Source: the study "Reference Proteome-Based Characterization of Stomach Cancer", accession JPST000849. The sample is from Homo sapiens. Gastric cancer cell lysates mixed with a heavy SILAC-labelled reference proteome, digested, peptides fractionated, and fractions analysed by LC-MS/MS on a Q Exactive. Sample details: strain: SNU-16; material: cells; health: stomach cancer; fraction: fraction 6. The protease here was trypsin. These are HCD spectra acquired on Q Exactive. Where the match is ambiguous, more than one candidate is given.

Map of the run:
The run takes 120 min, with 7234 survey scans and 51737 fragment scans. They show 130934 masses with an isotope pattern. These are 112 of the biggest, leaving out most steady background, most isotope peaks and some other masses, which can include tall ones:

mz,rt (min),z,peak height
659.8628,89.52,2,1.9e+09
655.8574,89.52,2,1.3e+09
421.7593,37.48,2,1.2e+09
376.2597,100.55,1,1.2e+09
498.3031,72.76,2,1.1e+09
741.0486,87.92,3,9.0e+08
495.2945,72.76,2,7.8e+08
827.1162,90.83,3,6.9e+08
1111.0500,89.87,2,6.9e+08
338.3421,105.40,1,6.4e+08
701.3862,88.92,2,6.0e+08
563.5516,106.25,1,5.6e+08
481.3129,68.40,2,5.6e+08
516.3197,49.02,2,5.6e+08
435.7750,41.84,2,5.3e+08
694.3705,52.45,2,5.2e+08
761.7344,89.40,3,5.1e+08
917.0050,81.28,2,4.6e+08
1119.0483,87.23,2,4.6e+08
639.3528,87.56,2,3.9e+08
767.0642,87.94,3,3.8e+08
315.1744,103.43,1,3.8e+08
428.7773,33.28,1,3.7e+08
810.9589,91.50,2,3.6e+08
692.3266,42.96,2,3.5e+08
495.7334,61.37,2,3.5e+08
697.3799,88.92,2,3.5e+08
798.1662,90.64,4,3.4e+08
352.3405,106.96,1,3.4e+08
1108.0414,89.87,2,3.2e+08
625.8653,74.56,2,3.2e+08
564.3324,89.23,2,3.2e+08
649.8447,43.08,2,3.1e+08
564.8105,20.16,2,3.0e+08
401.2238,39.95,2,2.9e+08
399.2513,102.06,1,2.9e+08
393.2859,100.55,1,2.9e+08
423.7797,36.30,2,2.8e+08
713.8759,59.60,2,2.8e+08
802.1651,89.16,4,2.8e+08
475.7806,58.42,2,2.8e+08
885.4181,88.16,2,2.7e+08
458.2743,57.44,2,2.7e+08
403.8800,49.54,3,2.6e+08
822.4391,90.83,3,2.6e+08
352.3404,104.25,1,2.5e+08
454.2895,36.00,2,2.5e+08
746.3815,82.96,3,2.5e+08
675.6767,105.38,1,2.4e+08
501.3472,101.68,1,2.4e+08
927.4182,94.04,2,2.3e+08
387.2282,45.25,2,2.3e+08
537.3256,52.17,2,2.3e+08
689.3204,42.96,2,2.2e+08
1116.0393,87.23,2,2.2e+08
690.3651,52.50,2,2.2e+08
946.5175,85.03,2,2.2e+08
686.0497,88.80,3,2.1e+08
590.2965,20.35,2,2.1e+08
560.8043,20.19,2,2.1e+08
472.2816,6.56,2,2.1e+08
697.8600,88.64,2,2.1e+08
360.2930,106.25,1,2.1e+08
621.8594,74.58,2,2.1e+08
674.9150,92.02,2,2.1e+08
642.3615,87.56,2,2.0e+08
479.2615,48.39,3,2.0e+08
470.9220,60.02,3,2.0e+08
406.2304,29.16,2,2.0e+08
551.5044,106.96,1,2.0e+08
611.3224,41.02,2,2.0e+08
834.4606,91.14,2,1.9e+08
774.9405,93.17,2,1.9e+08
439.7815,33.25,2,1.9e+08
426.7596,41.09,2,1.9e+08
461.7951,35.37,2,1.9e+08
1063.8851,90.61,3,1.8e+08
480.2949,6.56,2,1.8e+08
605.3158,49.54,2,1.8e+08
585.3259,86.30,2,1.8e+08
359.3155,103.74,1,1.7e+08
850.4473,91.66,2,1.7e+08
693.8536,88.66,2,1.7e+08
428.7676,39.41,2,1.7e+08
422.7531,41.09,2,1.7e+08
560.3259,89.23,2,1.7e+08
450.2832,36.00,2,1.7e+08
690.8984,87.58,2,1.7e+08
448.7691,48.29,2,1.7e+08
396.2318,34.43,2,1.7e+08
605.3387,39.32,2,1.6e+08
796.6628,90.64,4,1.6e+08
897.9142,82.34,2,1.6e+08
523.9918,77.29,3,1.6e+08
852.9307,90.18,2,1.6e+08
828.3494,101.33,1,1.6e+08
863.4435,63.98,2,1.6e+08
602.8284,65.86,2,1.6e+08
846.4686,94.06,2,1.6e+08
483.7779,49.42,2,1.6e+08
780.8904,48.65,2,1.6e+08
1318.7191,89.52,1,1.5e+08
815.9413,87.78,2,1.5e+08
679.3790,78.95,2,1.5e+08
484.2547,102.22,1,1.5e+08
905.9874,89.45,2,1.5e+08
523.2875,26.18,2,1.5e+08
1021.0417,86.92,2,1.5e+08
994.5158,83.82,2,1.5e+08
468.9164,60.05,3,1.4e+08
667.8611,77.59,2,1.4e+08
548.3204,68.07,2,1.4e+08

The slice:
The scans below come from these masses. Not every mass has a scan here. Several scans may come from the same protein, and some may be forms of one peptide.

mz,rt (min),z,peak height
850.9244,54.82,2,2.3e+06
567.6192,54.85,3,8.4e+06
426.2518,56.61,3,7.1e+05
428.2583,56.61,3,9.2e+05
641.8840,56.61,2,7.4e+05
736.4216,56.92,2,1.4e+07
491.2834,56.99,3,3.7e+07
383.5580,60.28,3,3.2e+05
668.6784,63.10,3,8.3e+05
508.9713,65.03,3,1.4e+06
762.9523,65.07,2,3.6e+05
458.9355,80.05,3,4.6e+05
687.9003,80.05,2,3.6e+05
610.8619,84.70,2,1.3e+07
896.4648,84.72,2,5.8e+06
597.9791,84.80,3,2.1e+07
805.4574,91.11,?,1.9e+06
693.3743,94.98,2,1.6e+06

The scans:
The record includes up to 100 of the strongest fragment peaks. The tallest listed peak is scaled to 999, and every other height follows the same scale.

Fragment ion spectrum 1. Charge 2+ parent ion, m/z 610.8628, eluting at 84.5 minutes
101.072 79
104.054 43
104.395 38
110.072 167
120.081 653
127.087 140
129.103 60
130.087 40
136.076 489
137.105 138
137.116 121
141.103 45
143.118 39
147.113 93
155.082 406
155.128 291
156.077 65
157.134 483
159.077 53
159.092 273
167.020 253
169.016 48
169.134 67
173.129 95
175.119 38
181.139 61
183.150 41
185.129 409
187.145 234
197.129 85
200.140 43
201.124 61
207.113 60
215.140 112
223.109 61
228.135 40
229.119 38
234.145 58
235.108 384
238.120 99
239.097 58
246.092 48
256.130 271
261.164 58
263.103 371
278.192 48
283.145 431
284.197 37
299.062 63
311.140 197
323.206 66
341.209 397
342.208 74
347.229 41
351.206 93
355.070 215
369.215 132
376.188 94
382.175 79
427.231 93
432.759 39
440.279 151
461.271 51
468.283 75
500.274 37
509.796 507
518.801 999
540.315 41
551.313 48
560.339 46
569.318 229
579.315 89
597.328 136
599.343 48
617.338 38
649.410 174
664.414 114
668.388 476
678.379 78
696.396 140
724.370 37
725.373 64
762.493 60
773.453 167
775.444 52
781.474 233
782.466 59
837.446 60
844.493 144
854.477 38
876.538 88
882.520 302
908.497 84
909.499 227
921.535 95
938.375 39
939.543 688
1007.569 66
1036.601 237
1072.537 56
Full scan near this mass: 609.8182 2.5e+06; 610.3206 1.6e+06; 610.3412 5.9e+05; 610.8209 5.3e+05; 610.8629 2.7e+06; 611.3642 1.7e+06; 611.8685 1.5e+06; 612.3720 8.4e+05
Peak labels:
* 155.13 = y1
* 341.21 = y2
* 440.28 = y3
* 569.32 = y4
* 668.39 = y5
* 781.47 = y6
* 882.52 = y7
* 939.54 = y8
* 1036.60 = y9
* 518.80 = y9^2+
* 185.13 = b2
* 137.12 = y1-18
* 551.31 = y4-18
* 432.76 = y7-18^2+
* 921.54 = y8-18
* 461.27 = y8-18^2+
* 509.80 = y9-18^2+
* 157.13 = a2
* 238.12 = int(PGT-18)
* 256.13 = int(PGT)
* 369.22 = int(PGTI)
* 468.28 = int(PGTIV)
* 597.33 = int(PGTIVE)
* 159.09 = W immonium
Best candidate: LAPGTIVEVWK[+8.0142]
Reliability: 99%

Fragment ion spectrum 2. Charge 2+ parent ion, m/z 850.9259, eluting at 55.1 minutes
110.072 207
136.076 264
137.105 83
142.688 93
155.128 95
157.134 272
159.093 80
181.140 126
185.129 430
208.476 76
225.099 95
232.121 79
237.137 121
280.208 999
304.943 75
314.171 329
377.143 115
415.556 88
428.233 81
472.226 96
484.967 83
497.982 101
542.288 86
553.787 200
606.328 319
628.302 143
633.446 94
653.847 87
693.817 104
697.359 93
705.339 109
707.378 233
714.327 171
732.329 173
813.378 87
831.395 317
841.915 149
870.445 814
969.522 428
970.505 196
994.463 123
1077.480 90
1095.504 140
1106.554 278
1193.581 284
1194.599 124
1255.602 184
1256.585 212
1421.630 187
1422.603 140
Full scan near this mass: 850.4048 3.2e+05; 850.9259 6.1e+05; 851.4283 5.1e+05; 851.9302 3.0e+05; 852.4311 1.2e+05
Peak labels:
* 181.14 = y1
* 280.21 = y2
* 606.33 = y5
* 707.38 = y6
* 870.45 = y7
* 969.52 = y8
* 1106.55 = y9
* 553.79 = y9^2+
* 1193.58 = y10
* 653.85 = y11^2+
* 697.36 = y12^2+
* 732.33 = b7
* 831.40 = b8
* 994.46 = b9
* 1095.50 = b10
* 1421.63 = b13
* 377.14 = b4-18
* 714.33 = b7-18
* 813.38 = b8-18
* 1077.48 = b10-18
* 841.92 = precursor-18^2+
* 225.10 = int(SH)
* 237.14 = int(HV)
* 110.07 = H immonium
* 136.08 = Y immonium
Best candidate: GSYSLSHVYTPNDVR[+6.0201]
Reliability: 99%

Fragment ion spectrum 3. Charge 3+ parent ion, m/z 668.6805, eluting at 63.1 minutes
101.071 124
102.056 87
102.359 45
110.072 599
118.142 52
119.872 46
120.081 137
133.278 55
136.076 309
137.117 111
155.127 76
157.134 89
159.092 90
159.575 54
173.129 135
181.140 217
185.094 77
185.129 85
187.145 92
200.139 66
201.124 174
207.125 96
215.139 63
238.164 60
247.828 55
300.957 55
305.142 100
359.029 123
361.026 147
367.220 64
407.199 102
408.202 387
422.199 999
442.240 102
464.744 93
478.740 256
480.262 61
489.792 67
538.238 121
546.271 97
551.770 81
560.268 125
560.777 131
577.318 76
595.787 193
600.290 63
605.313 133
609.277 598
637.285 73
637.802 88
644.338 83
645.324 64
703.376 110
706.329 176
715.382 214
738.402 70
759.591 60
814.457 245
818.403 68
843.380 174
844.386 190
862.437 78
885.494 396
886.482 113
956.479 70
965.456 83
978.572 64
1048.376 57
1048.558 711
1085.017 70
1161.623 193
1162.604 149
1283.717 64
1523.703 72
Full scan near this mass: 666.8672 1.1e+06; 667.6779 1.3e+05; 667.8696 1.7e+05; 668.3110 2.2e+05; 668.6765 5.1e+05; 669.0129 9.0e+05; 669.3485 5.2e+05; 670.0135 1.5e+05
Peak labels:
* 181.14 = y1
* 644.34 = y5
* 715.38 = y6
* 814.46 = y7
* 885.49 = y8
* 1048.56 = y9
* 1161.62 = y10
* 407.20 = b3
* 538.24 = b4
* 609.28 = b5
* 305.14 = b5^2+
* 706.33 = b6
* 843.38 = b7
* 422.20 = b7^2+
* 956.48 = b8
* 478.74 = b8^2+
* 560.27 = b9^2+
* 595.79 = b10^2+
* 645.32 = b11^2+
* 101.07 = Q immonium
* 102.06 = E immonium
* 110.07 = H immonium
* 136.08 = Y immonium
Best candidate: R[+6.0201]EDMAPHIYAVAQTAYR[+6.0201]
Reliability: 99%

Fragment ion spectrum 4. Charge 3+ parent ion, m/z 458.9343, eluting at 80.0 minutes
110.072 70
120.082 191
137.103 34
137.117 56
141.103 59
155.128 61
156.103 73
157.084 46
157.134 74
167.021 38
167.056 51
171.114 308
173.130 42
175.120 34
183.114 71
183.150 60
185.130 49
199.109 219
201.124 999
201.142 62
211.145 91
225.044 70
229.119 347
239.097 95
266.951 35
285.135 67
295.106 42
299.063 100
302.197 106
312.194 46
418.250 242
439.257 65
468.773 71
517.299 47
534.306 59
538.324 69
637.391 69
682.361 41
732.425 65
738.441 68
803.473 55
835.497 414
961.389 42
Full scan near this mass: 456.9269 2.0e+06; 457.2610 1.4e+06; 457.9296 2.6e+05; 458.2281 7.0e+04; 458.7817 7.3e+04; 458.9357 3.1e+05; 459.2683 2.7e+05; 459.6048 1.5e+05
Peak labels:
* 155.13 = y1
* 302.20 = y2
* 538.32 = y4
* 637.39 = y5
* 738.44 = y6
* 835.50 = y7
* 418.25 = y7^2+
* 468.77 = y8^2+
* 517.30 = y9^2+
* 229.12 = b2
* 439.26 = b4
* 137.12 = y1-18
* 201.12 = a2
* 171.11 = int(PT-28)
* 183.15 = int(LP-28)
* 199.11 = int(PT)
* 211.15 = int(LP)
* 285.14 = int(HF)
* 312.19 = int(LPT)
* 534.31 = int(PTVVH)
* 110.07 = H immonium
* 120.08 = F immonium
Best candidate: DILPTPTVVHFK[+8.0142]
Reliability: 99%

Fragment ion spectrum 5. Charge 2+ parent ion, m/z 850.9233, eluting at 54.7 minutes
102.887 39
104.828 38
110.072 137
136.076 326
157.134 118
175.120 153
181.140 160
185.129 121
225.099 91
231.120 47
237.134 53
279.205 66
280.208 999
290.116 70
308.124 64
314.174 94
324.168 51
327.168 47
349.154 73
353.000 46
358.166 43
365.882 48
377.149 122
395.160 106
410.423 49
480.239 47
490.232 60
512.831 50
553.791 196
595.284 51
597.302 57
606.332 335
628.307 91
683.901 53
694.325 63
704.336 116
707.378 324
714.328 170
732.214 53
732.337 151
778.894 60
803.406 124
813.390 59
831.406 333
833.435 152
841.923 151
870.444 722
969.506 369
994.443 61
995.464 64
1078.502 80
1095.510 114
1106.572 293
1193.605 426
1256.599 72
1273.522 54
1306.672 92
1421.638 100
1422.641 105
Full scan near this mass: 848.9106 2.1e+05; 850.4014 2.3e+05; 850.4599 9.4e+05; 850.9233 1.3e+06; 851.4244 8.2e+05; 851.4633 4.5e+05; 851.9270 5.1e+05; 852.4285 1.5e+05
The same precursor as scan 2 and at about the same time. Shared peaks include that scan's y2, y5, y6, y7, y8, y9, y9^2+ and y10.
Peak labels:
* 181.14 = y1
* 280.21 = y2
* 606.33 = y5
* 707.38 = y6
* 870.44 = y7
* 969.51 = y8
* 1106.57 = y9
* 553.79 = y9^2+
* 1193.61 = y10
* 597.30 = y10^2+
* 1306.67 = y11
* 778.89 = y13^2+
* 308.12 = b3
* 395.16 = b4
* 595.28 = b6
* 732.34 = b7
* 831.41 = b8
* 1095.51 = b10
* 1421.64 = b13
* 290.12 = b3-18
* 377.15 = b4-18
* 490.23 = b5-18
* 714.33 = b7-18
* 813.39 = b8-18
* 704.34 = a7
* 803.41 = a8
* 841.92 = precursor-18^2+
* 225.10 = int(SH)
* 237.13 = int(HV)
* 324.17 = int(SHV)
* 110.07 = H immonium
* 136.08 = Y immonium
* 1422.64 = b13 M+1
Best candidate: GSYSLSHVYTPNDVR[+6.0201]
Reliability: 99%

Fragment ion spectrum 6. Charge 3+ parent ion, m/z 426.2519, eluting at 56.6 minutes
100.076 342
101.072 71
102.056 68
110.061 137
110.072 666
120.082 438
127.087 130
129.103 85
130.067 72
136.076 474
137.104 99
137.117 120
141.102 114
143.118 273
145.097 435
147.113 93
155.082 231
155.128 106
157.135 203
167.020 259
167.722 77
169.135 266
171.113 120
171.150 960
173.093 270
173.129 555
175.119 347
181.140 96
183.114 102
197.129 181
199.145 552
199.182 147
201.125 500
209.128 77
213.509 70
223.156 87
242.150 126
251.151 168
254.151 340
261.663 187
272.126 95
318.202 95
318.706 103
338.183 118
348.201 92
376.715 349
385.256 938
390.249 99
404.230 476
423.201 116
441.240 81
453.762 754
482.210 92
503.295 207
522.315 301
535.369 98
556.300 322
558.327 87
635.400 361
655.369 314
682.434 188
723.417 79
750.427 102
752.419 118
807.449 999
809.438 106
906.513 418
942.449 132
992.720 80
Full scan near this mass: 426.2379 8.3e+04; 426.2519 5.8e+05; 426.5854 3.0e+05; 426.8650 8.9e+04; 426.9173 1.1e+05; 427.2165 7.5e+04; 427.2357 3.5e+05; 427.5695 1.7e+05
Peak labels:
* 175.12 = y1
* 385.26 = y3
* 522.32 = y4
* 261.66 = y4^2+
* 635.40 = y5
* 318.20 = y5^2+
* 750.43 = y6
* 807.45 = y7
* 404.23 = y7^2+
* 906.51 = y8
* 453.76 = y8^2+
* 503.30 = y9^2+
* 173.09 = b2
* 155.08 = b2-18
* 254.15 = b3-18
* 145.10 = a2
* 171.15 = int(VV-28)
* 173.13 = int(TV-28)
* 183.11 = int(TV-18)
* 199.15 = int(VV)
* 201.13 = int(TV)
* 223.16 = int(LH-28)
* 251.15 = int(LH)
* 272.13 = int(VGD)
* 348.20 = int(LHP)
* 423.20 = int(GDLH)
* 110.07 = H immonium
Best candidate: ATVVVGDLHPLR
Reliability: 99%

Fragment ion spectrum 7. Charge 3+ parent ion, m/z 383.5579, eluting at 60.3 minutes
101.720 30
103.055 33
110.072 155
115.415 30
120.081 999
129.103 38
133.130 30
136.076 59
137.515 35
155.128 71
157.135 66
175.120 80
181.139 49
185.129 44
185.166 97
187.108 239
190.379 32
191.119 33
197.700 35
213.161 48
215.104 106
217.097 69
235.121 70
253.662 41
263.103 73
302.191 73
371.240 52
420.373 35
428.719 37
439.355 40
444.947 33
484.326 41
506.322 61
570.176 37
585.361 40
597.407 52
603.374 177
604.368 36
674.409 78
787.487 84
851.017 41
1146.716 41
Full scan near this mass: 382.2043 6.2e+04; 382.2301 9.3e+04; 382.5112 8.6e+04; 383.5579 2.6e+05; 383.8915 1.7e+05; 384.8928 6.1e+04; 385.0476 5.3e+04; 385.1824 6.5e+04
Peak labels:
* 155.13 = y1
* 506.32 = y4
* 253.66 = y4^2+
* 603.37 = y5
* 302.19 = y5^2+
* 674.41 = y6
* 787.49 = y7
* 263.10 = b2
* 585.36 = y5-18
* 157.14 = int(LA-28)
* 185.13 = int(LA)
* 185.17 = int(VL-28)
* 187.11 = int(DV-28)
* 213.16 = int(VL)
* 215.10 = int(DV)
* 235.12 = int(PH)
* 110.07 = H immonium
* 120.08 = F immonium
Best candidate: FDVLAPHLTK[+8.0142]
Reliability: 99%

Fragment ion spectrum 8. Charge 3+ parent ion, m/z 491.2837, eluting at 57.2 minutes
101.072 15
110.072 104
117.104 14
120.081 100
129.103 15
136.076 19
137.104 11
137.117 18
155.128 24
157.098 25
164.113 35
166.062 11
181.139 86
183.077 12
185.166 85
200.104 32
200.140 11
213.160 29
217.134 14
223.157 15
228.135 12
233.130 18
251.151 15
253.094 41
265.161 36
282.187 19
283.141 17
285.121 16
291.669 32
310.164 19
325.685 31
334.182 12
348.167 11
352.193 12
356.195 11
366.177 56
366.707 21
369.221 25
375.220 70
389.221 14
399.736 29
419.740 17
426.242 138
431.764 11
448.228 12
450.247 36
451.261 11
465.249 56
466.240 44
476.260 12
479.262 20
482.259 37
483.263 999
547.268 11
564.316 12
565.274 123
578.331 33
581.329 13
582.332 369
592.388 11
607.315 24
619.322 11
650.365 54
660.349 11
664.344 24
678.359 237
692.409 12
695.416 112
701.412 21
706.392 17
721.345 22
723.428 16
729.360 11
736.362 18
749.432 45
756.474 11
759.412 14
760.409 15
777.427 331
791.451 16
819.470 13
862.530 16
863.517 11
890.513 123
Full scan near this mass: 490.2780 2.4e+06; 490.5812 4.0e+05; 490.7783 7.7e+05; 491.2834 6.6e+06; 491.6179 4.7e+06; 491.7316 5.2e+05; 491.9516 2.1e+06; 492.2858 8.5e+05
Peak labels:
* 777.43 = y7
* 389.22 = y7^2+
* 890.51 = y8
* 228.14 = b2
* 426.24 = b4
* 483.26 = b5
* 582.33 = b6
* 695.42 = b7
* 129.10 = y1-18
* 451.26 = y4-17
* 759.41 = y7-18
* 760.41 = y7-17
* 465.25 = b5-18
* 466.24 = b5-17
* 564.32 = b6-18
* 200.14 = a2
* 157.10 = int(GV)
* 185.17 = int(VL-28)
* 213.16 = int(VL)
* 253.09 = int(DH)
* 369.22 = int(ITPG)
* 110.07 = H immonium
Best candidate: NITPGVLPPDHAIK
Reliability: 45%

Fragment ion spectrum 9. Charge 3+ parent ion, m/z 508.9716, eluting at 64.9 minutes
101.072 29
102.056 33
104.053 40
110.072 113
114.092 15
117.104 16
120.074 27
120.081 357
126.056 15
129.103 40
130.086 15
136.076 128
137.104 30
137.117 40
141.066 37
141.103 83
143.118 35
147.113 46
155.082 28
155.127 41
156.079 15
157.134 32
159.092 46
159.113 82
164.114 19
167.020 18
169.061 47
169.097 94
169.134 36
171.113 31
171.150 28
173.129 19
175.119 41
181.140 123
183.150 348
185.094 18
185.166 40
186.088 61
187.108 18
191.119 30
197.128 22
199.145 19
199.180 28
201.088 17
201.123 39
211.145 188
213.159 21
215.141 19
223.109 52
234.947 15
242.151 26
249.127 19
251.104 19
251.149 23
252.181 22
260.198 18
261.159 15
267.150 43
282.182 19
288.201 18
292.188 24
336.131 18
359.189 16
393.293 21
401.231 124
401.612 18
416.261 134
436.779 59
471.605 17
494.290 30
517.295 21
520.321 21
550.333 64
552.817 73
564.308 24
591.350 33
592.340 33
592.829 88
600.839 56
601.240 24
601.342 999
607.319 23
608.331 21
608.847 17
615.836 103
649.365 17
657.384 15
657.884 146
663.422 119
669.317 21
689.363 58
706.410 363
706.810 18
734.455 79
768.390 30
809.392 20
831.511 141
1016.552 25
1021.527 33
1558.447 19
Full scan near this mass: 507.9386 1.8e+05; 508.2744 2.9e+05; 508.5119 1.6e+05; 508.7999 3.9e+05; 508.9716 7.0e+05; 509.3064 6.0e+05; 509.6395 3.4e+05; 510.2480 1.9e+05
Peak labels:
* 181.14 = y1
* 393.29 = y3
* 517.30 = y8^2+
* 552.82 = y9^2+
* 601.34 = y10^2+
* 401.23 = y10^3+
* 657.88 = y11^2+
* 706.41 = y12^2+
* 211.15 = b2
* 164.11 = y1-17
* 1016.55 = y8-17
* 592.34 = y10-18^2+
* 592.83 = y10-17^2+
* 649.37 = y11-17^2+
* 183.15 = a2
* 141.10 = int(PA-28)
* 169.10 = int(PA)
* 185.17 = int(IV-28)
* 213.16 = int(IV)
* 282.18 = int(LPA)
* 102.06 = E immonium
* 136.08 = Y immonium
Best candidate: IPLPAGYR[+6.0201]EEIVR[+6.0201]
Reliability: 99%

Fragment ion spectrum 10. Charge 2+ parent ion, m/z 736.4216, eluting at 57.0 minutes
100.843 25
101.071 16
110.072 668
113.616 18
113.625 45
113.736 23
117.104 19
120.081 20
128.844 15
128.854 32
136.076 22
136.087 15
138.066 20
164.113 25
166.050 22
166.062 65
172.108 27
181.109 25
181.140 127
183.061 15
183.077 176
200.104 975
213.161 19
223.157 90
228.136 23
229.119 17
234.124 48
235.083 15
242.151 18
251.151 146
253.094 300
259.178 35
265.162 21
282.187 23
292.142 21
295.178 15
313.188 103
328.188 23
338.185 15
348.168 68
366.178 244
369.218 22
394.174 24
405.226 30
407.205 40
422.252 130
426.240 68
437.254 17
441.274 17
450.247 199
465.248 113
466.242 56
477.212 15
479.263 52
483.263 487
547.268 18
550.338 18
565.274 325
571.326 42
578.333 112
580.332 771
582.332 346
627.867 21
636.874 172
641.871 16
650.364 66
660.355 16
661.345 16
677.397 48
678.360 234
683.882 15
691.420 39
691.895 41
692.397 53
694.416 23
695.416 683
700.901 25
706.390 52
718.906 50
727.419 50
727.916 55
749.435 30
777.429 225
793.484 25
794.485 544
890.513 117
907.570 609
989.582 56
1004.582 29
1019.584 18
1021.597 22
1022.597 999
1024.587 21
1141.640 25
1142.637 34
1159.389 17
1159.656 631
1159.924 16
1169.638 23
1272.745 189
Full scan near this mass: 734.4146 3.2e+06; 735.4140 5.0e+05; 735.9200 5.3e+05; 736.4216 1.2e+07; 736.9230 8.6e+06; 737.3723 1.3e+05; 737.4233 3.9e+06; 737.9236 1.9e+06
Peak labels:
* 777.43 = y7
* 890.51 = y8
* 989.58 = y9
* 228.14 = b2
* 426.24 = b4
* 483.26 = b5
* 582.33 = b6
* 695.42 = b7
* 437.25 = y8-17^2+
* 465.25 = b5-18
* 466.24 = b5-17
* 677.40 = b7-18
* 727.42 = precursor-18^2+
* 727.92 = precursor-17^2+
* 369.22 = int(ITPG)
* 110.07 = H immonium
Best candidate: NITPGVLPPDHAIK
Reliability: 60%

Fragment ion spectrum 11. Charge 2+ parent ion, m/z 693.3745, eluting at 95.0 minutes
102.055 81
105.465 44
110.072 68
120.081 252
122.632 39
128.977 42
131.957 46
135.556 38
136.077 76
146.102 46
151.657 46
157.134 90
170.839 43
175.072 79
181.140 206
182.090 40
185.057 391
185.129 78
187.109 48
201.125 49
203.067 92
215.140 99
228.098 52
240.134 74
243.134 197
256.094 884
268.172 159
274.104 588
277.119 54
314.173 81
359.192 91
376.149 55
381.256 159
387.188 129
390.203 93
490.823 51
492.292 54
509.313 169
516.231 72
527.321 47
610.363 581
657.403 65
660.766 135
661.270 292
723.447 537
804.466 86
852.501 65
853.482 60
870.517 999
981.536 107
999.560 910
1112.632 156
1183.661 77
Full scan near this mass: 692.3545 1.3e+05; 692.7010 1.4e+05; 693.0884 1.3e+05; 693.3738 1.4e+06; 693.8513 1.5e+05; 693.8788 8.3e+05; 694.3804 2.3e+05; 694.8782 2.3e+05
Peak labels:
* 181.14 = y1
* 268.17 = y2
* 381.26 = y3
* 509.31 = y4
* 610.36 = y5
* 723.45 = y6
* 870.52 = y7
* 999.56 = y8
* 1112.63 = y9
* 203.07 = b2
* 274.10 = b3
* 387.19 = b4
* 516.23 = b5
* 492.29 = y4-17
* 852.50 = y7-18
* 853.48 = y7-17
* 185.06 = b2-18
* 256.09 = b3-18
* 175.07 = a2
* 359.19 = a4
* 157.13 = int(AL-28)
* 185.13 = int(AL)
* 201.13 = int(LS)
* 215.14 = int(LT)
* 243.13 = int(LE)
* 277.12 = int(EF)
* 314.17 = int(ALE)
* 390.20 = int(LEF)
* 102.06 = E immonium
* 120.08 = F immonium
Best candidate: DSALEFLTQLSR[+6.0201]
Reliability: 99%

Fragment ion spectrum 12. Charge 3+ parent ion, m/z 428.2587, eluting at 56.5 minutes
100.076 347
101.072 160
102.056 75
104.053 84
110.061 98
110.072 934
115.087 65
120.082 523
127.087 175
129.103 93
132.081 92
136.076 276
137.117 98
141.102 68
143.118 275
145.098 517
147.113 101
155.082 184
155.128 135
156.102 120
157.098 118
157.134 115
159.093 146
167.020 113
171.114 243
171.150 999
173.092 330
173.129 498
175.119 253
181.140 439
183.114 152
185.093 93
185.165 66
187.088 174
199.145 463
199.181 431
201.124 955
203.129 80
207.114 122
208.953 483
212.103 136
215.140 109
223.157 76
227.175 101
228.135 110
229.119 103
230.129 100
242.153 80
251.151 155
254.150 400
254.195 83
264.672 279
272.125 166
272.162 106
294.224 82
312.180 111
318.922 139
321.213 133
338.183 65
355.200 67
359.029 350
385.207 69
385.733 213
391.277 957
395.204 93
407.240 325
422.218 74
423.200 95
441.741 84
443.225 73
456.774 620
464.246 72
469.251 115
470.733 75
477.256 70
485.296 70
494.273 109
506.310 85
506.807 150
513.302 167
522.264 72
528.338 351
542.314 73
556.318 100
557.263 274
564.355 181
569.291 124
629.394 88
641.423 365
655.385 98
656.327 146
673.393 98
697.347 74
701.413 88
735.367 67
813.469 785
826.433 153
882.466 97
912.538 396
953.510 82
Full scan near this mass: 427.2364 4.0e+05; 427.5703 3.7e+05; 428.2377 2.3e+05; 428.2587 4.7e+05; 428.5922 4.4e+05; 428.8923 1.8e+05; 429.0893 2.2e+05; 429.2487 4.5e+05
Compared with scan 6, this peptide measures about 6.02 Da heavier. Shared peaks include that scan's b2. Moved by the same mass, divided by the ion's charge: scan 6's y1 to 181.14, y3 to 391.28, y4 to 528.34, y4^2+ to 264.67, y5 to 641.42.
Peak labels:
* 181.14 = y1
* 294.22 = y2
* 391.28 = y3
* 528.34 = y4
* 264.67 = y4^2+
* 641.42 = y5
* 321.21 = y5^2+
* 813.47 = y7
* 407.24 = y7^2+
* 912.54 = y8
* 456.77 = y8^2+
* 506.31 = y9^2+
* 173.09 = b2
* 272.16 = b3
* 155.08 = b2-18
* 254.15 = b3-18
* 145.10 = a2
* 272.13 = int(VGD)
* 385.21 = int(VGDL)
* 423.20 = int(GDLH)
* 110.07 = H immonium
Best candidate: ATVVVGDLHPLR[+6.0201]
Reliability: 99%

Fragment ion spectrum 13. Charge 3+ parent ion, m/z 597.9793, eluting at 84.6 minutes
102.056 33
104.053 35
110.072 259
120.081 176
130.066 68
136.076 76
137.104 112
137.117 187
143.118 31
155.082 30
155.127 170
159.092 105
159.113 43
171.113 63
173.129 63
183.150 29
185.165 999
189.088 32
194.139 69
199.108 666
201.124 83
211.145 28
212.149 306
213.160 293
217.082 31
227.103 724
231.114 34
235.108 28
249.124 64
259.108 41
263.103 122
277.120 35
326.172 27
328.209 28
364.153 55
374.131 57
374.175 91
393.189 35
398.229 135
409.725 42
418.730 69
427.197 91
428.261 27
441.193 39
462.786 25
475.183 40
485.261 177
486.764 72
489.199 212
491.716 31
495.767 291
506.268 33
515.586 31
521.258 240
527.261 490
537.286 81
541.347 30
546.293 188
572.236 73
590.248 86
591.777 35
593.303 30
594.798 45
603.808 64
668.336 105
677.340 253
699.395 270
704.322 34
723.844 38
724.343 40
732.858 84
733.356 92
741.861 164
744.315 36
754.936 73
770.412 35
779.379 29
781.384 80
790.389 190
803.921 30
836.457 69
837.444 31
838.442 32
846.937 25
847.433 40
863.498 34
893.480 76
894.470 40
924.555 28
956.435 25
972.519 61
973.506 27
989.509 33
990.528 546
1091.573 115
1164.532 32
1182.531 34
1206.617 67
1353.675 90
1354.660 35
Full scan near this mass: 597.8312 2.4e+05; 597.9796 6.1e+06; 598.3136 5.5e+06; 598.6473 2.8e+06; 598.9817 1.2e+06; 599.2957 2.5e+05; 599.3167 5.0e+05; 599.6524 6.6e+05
Peak labels:
* 155.13 = y1
* 212.15 = y2
* 398.23 = y3
* 485.26 = y4
* 699.40 = y6
* 836.46 = y7
* 418.73 = y7^2+
* 893.48 = y8
* 990.53 = y9
* 495.77 = y9^2+
* 1091.57 = y10
* 546.29 = y10^2+
* 603.81 = y11^2+
* 1353.68 = y12
* 677.34 = y12^2+
* 741.86 = y13^2+
* 790.39 = y14^2+
* 527.26 = y14^3+
* 846.94 = y15^2+
* 213.16 = b2
* 137.12 = y1-18
* 194.14 = y2-18
* 409.73 = y7-18^2+
* 972.52 = y9-18
* 973.51 = y9-17
* 486.76 = y9-18^2+
* 537.29 = y10-18^2+
* 594.80 = y11-18^2+
* 668.34 = y12-18^2+
* 732.86 = y13-18^2+
* 781.38 = y14-18^2+
* 185.17 = a2
* 155.08 = int(PG)
* 171.11 = int(TP-28)
* 173.13 = int(LS-28)
* 183.15 = int(LP-28)
* 189.09 = int(DT-28)
* 199.11 = int(TP)
* 201.12 = int(LS)
* 211.15 = int(LP)
* 217.08 = int(DT)
* 227.10 = int(PE)
* 235.11 = int(FD-28)
* 249.12 = int(EF-28)
* 259.11 = int(EF-18)
* 263.10 = int(FD)
* 277.12 = int(EF)
* 364.15 = int(FDT)
* 374.18 = int(PEF)
* 393.19 = int(TPGH)
* 489.20 = int(PEFD)
* 590.25 = int(PEFDT)
* 593.30 = int(PGHTLS)
* 102.06 = E immonium
* 110.07 = H immonium
* 120.08 = F immonium
* 159.09 = W immonium
* 733.36 = y13-18^2+ M+1
* 847.43 = y15^2+ M+1
Best candidate: VLPEFDTPGHTLSWGK[+8.0142]
Reliability: 99%

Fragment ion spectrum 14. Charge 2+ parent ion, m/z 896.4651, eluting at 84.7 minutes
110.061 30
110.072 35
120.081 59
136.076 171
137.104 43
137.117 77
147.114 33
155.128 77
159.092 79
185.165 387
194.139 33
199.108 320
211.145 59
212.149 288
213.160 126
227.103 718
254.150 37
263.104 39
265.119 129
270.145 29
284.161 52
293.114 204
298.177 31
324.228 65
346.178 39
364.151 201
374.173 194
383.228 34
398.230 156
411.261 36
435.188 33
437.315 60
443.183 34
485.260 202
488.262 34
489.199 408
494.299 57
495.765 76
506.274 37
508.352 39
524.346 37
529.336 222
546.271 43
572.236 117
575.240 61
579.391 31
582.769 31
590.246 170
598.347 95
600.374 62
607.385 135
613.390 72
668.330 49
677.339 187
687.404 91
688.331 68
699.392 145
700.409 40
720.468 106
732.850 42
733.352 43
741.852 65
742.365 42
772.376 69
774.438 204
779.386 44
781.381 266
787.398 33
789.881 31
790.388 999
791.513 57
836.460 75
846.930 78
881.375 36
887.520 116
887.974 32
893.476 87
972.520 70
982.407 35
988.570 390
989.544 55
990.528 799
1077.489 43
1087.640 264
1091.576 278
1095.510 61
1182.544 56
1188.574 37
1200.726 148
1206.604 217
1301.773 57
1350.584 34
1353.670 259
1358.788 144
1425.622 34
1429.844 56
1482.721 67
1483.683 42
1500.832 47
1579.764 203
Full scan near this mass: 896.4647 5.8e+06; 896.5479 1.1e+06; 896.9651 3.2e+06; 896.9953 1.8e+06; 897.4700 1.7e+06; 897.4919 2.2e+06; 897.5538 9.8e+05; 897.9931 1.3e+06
Same neutral mass as scan 13, at another charge and at about the same time. The peaks in common include scan 13's y8, y9, y9^2+, y10, y12, y12^2+, y14^2+ and y15^2+.
Peak labels:
* 155.13 = y1
* 212.15 = y2
* 398.23 = y3
* 485.26 = y4
* 598.35 = y5
* 699.39 = y6
* 836.46 = y7
* 893.48 = y8
* 990.53 = y9
* 495.77 = y9^2+
* 1091.58 = y10
* 1206.60 = y11
* 1353.67 = y12
* 677.34 = y12^2+
* 1482.72 = y13
* 1579.76 = y14
* 790.39 = y14^2+
* 846.93 = y15^2+
* 213.16 = b2
* 137.12 = y1-18
* 194.14 = y2-18
* 972.52 = y9-18
* 668.33 = y12-18^2+
* 732.85 = y13-18^2+
* 733.35 = y13-17^2+
* 781.38 = y14-18^2+
* 185.17 = a2
* 199.11 = int(TP)
* 211.15 = int(LP)
* 227.10 = int(PE)
* 263.10 = int(FD)
* 364.15 = int(FDT)
* 374.17 = int(PEF)
* 489.20 = int(PEFD)
* 506.27 = int(PGHTL)
* 590.25 = int(PEFDT)
* 110.07 = H immonium
* 120.08 = F immonium
* 159.09 = W immonium
Best candidate: VLPEFDTPGHTLSWGK[+8.0142]
Reliability: 99%

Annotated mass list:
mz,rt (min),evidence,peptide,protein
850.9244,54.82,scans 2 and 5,GSYSLSHVYTPNDVR[+6.0201],HEXB
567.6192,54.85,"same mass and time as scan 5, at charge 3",GSYSLSHVYTPNDVR[+6.0201],HEXB
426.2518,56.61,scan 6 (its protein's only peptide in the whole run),ATVVVGDLHPLR,SLX9 (rests on one peptide)
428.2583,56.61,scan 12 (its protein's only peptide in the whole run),ATVVVGDLHPLR[+6.0201],SLX9 (rests on one peptide)
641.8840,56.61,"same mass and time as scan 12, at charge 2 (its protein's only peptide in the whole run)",ATVVVGDLHPLR[+6.0201],SLX9 (rests on one peptide)
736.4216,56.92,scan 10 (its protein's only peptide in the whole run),NITPGVLPPDHAIK (uncertain),"GCNT2, if the peptide is right (rests on one peptide)"
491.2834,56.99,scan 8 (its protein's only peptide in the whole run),NITPGVLPPDHAIK (only a guess),"GCNT2, if the peptide is right (rests on one peptide)"
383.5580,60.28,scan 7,FDVLAPHLTK[+8.0142],MYO18A
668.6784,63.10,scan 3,R[+6.0201]EDMAPHIYAVAQTAYR[+6.0201],MYO18A
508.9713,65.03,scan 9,IPLPAGYR[+6.0201]EEIVR[+6.0201],LSS
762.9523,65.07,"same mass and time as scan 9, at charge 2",IPLPAGYR[+6.0201]EEIVR[+6.0201],LSS
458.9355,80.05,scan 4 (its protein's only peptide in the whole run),DILPTPTVVHFK[+8.0142],TNS4 (rests on one peptide)
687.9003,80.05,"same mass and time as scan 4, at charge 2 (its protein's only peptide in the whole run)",DILPTPTVVHFK[+8.0142],TNS4 (rests on one peptide)
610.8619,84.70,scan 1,LAPGTIVEVWK[+8.0142],HEXB
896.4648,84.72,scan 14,VLPEFDTPGHTLSWGK[+8.0142],HEXB
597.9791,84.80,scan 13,VLPEFDTPGHTLSWGK[+8.0142],HEXB
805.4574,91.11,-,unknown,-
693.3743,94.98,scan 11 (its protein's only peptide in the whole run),DSALEFLTQLSR[+6.0201],BRAT1 (rests on one peptide)

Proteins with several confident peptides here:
- Scans 1, 2, 5, 13 and 14: 3 peptides of Beta-hexosaminidase subunit beta (HEXB, P07686). These scans cover residues 258-272, 285-300 and 415-425 of its 556 residues.
- Scans 3 and 7: 2 peptides of Unconventional myosin-XVIIIa (MYO18A, Q92614). These scans cover residues 467-483 and 1125-1134 of its 2054 residues.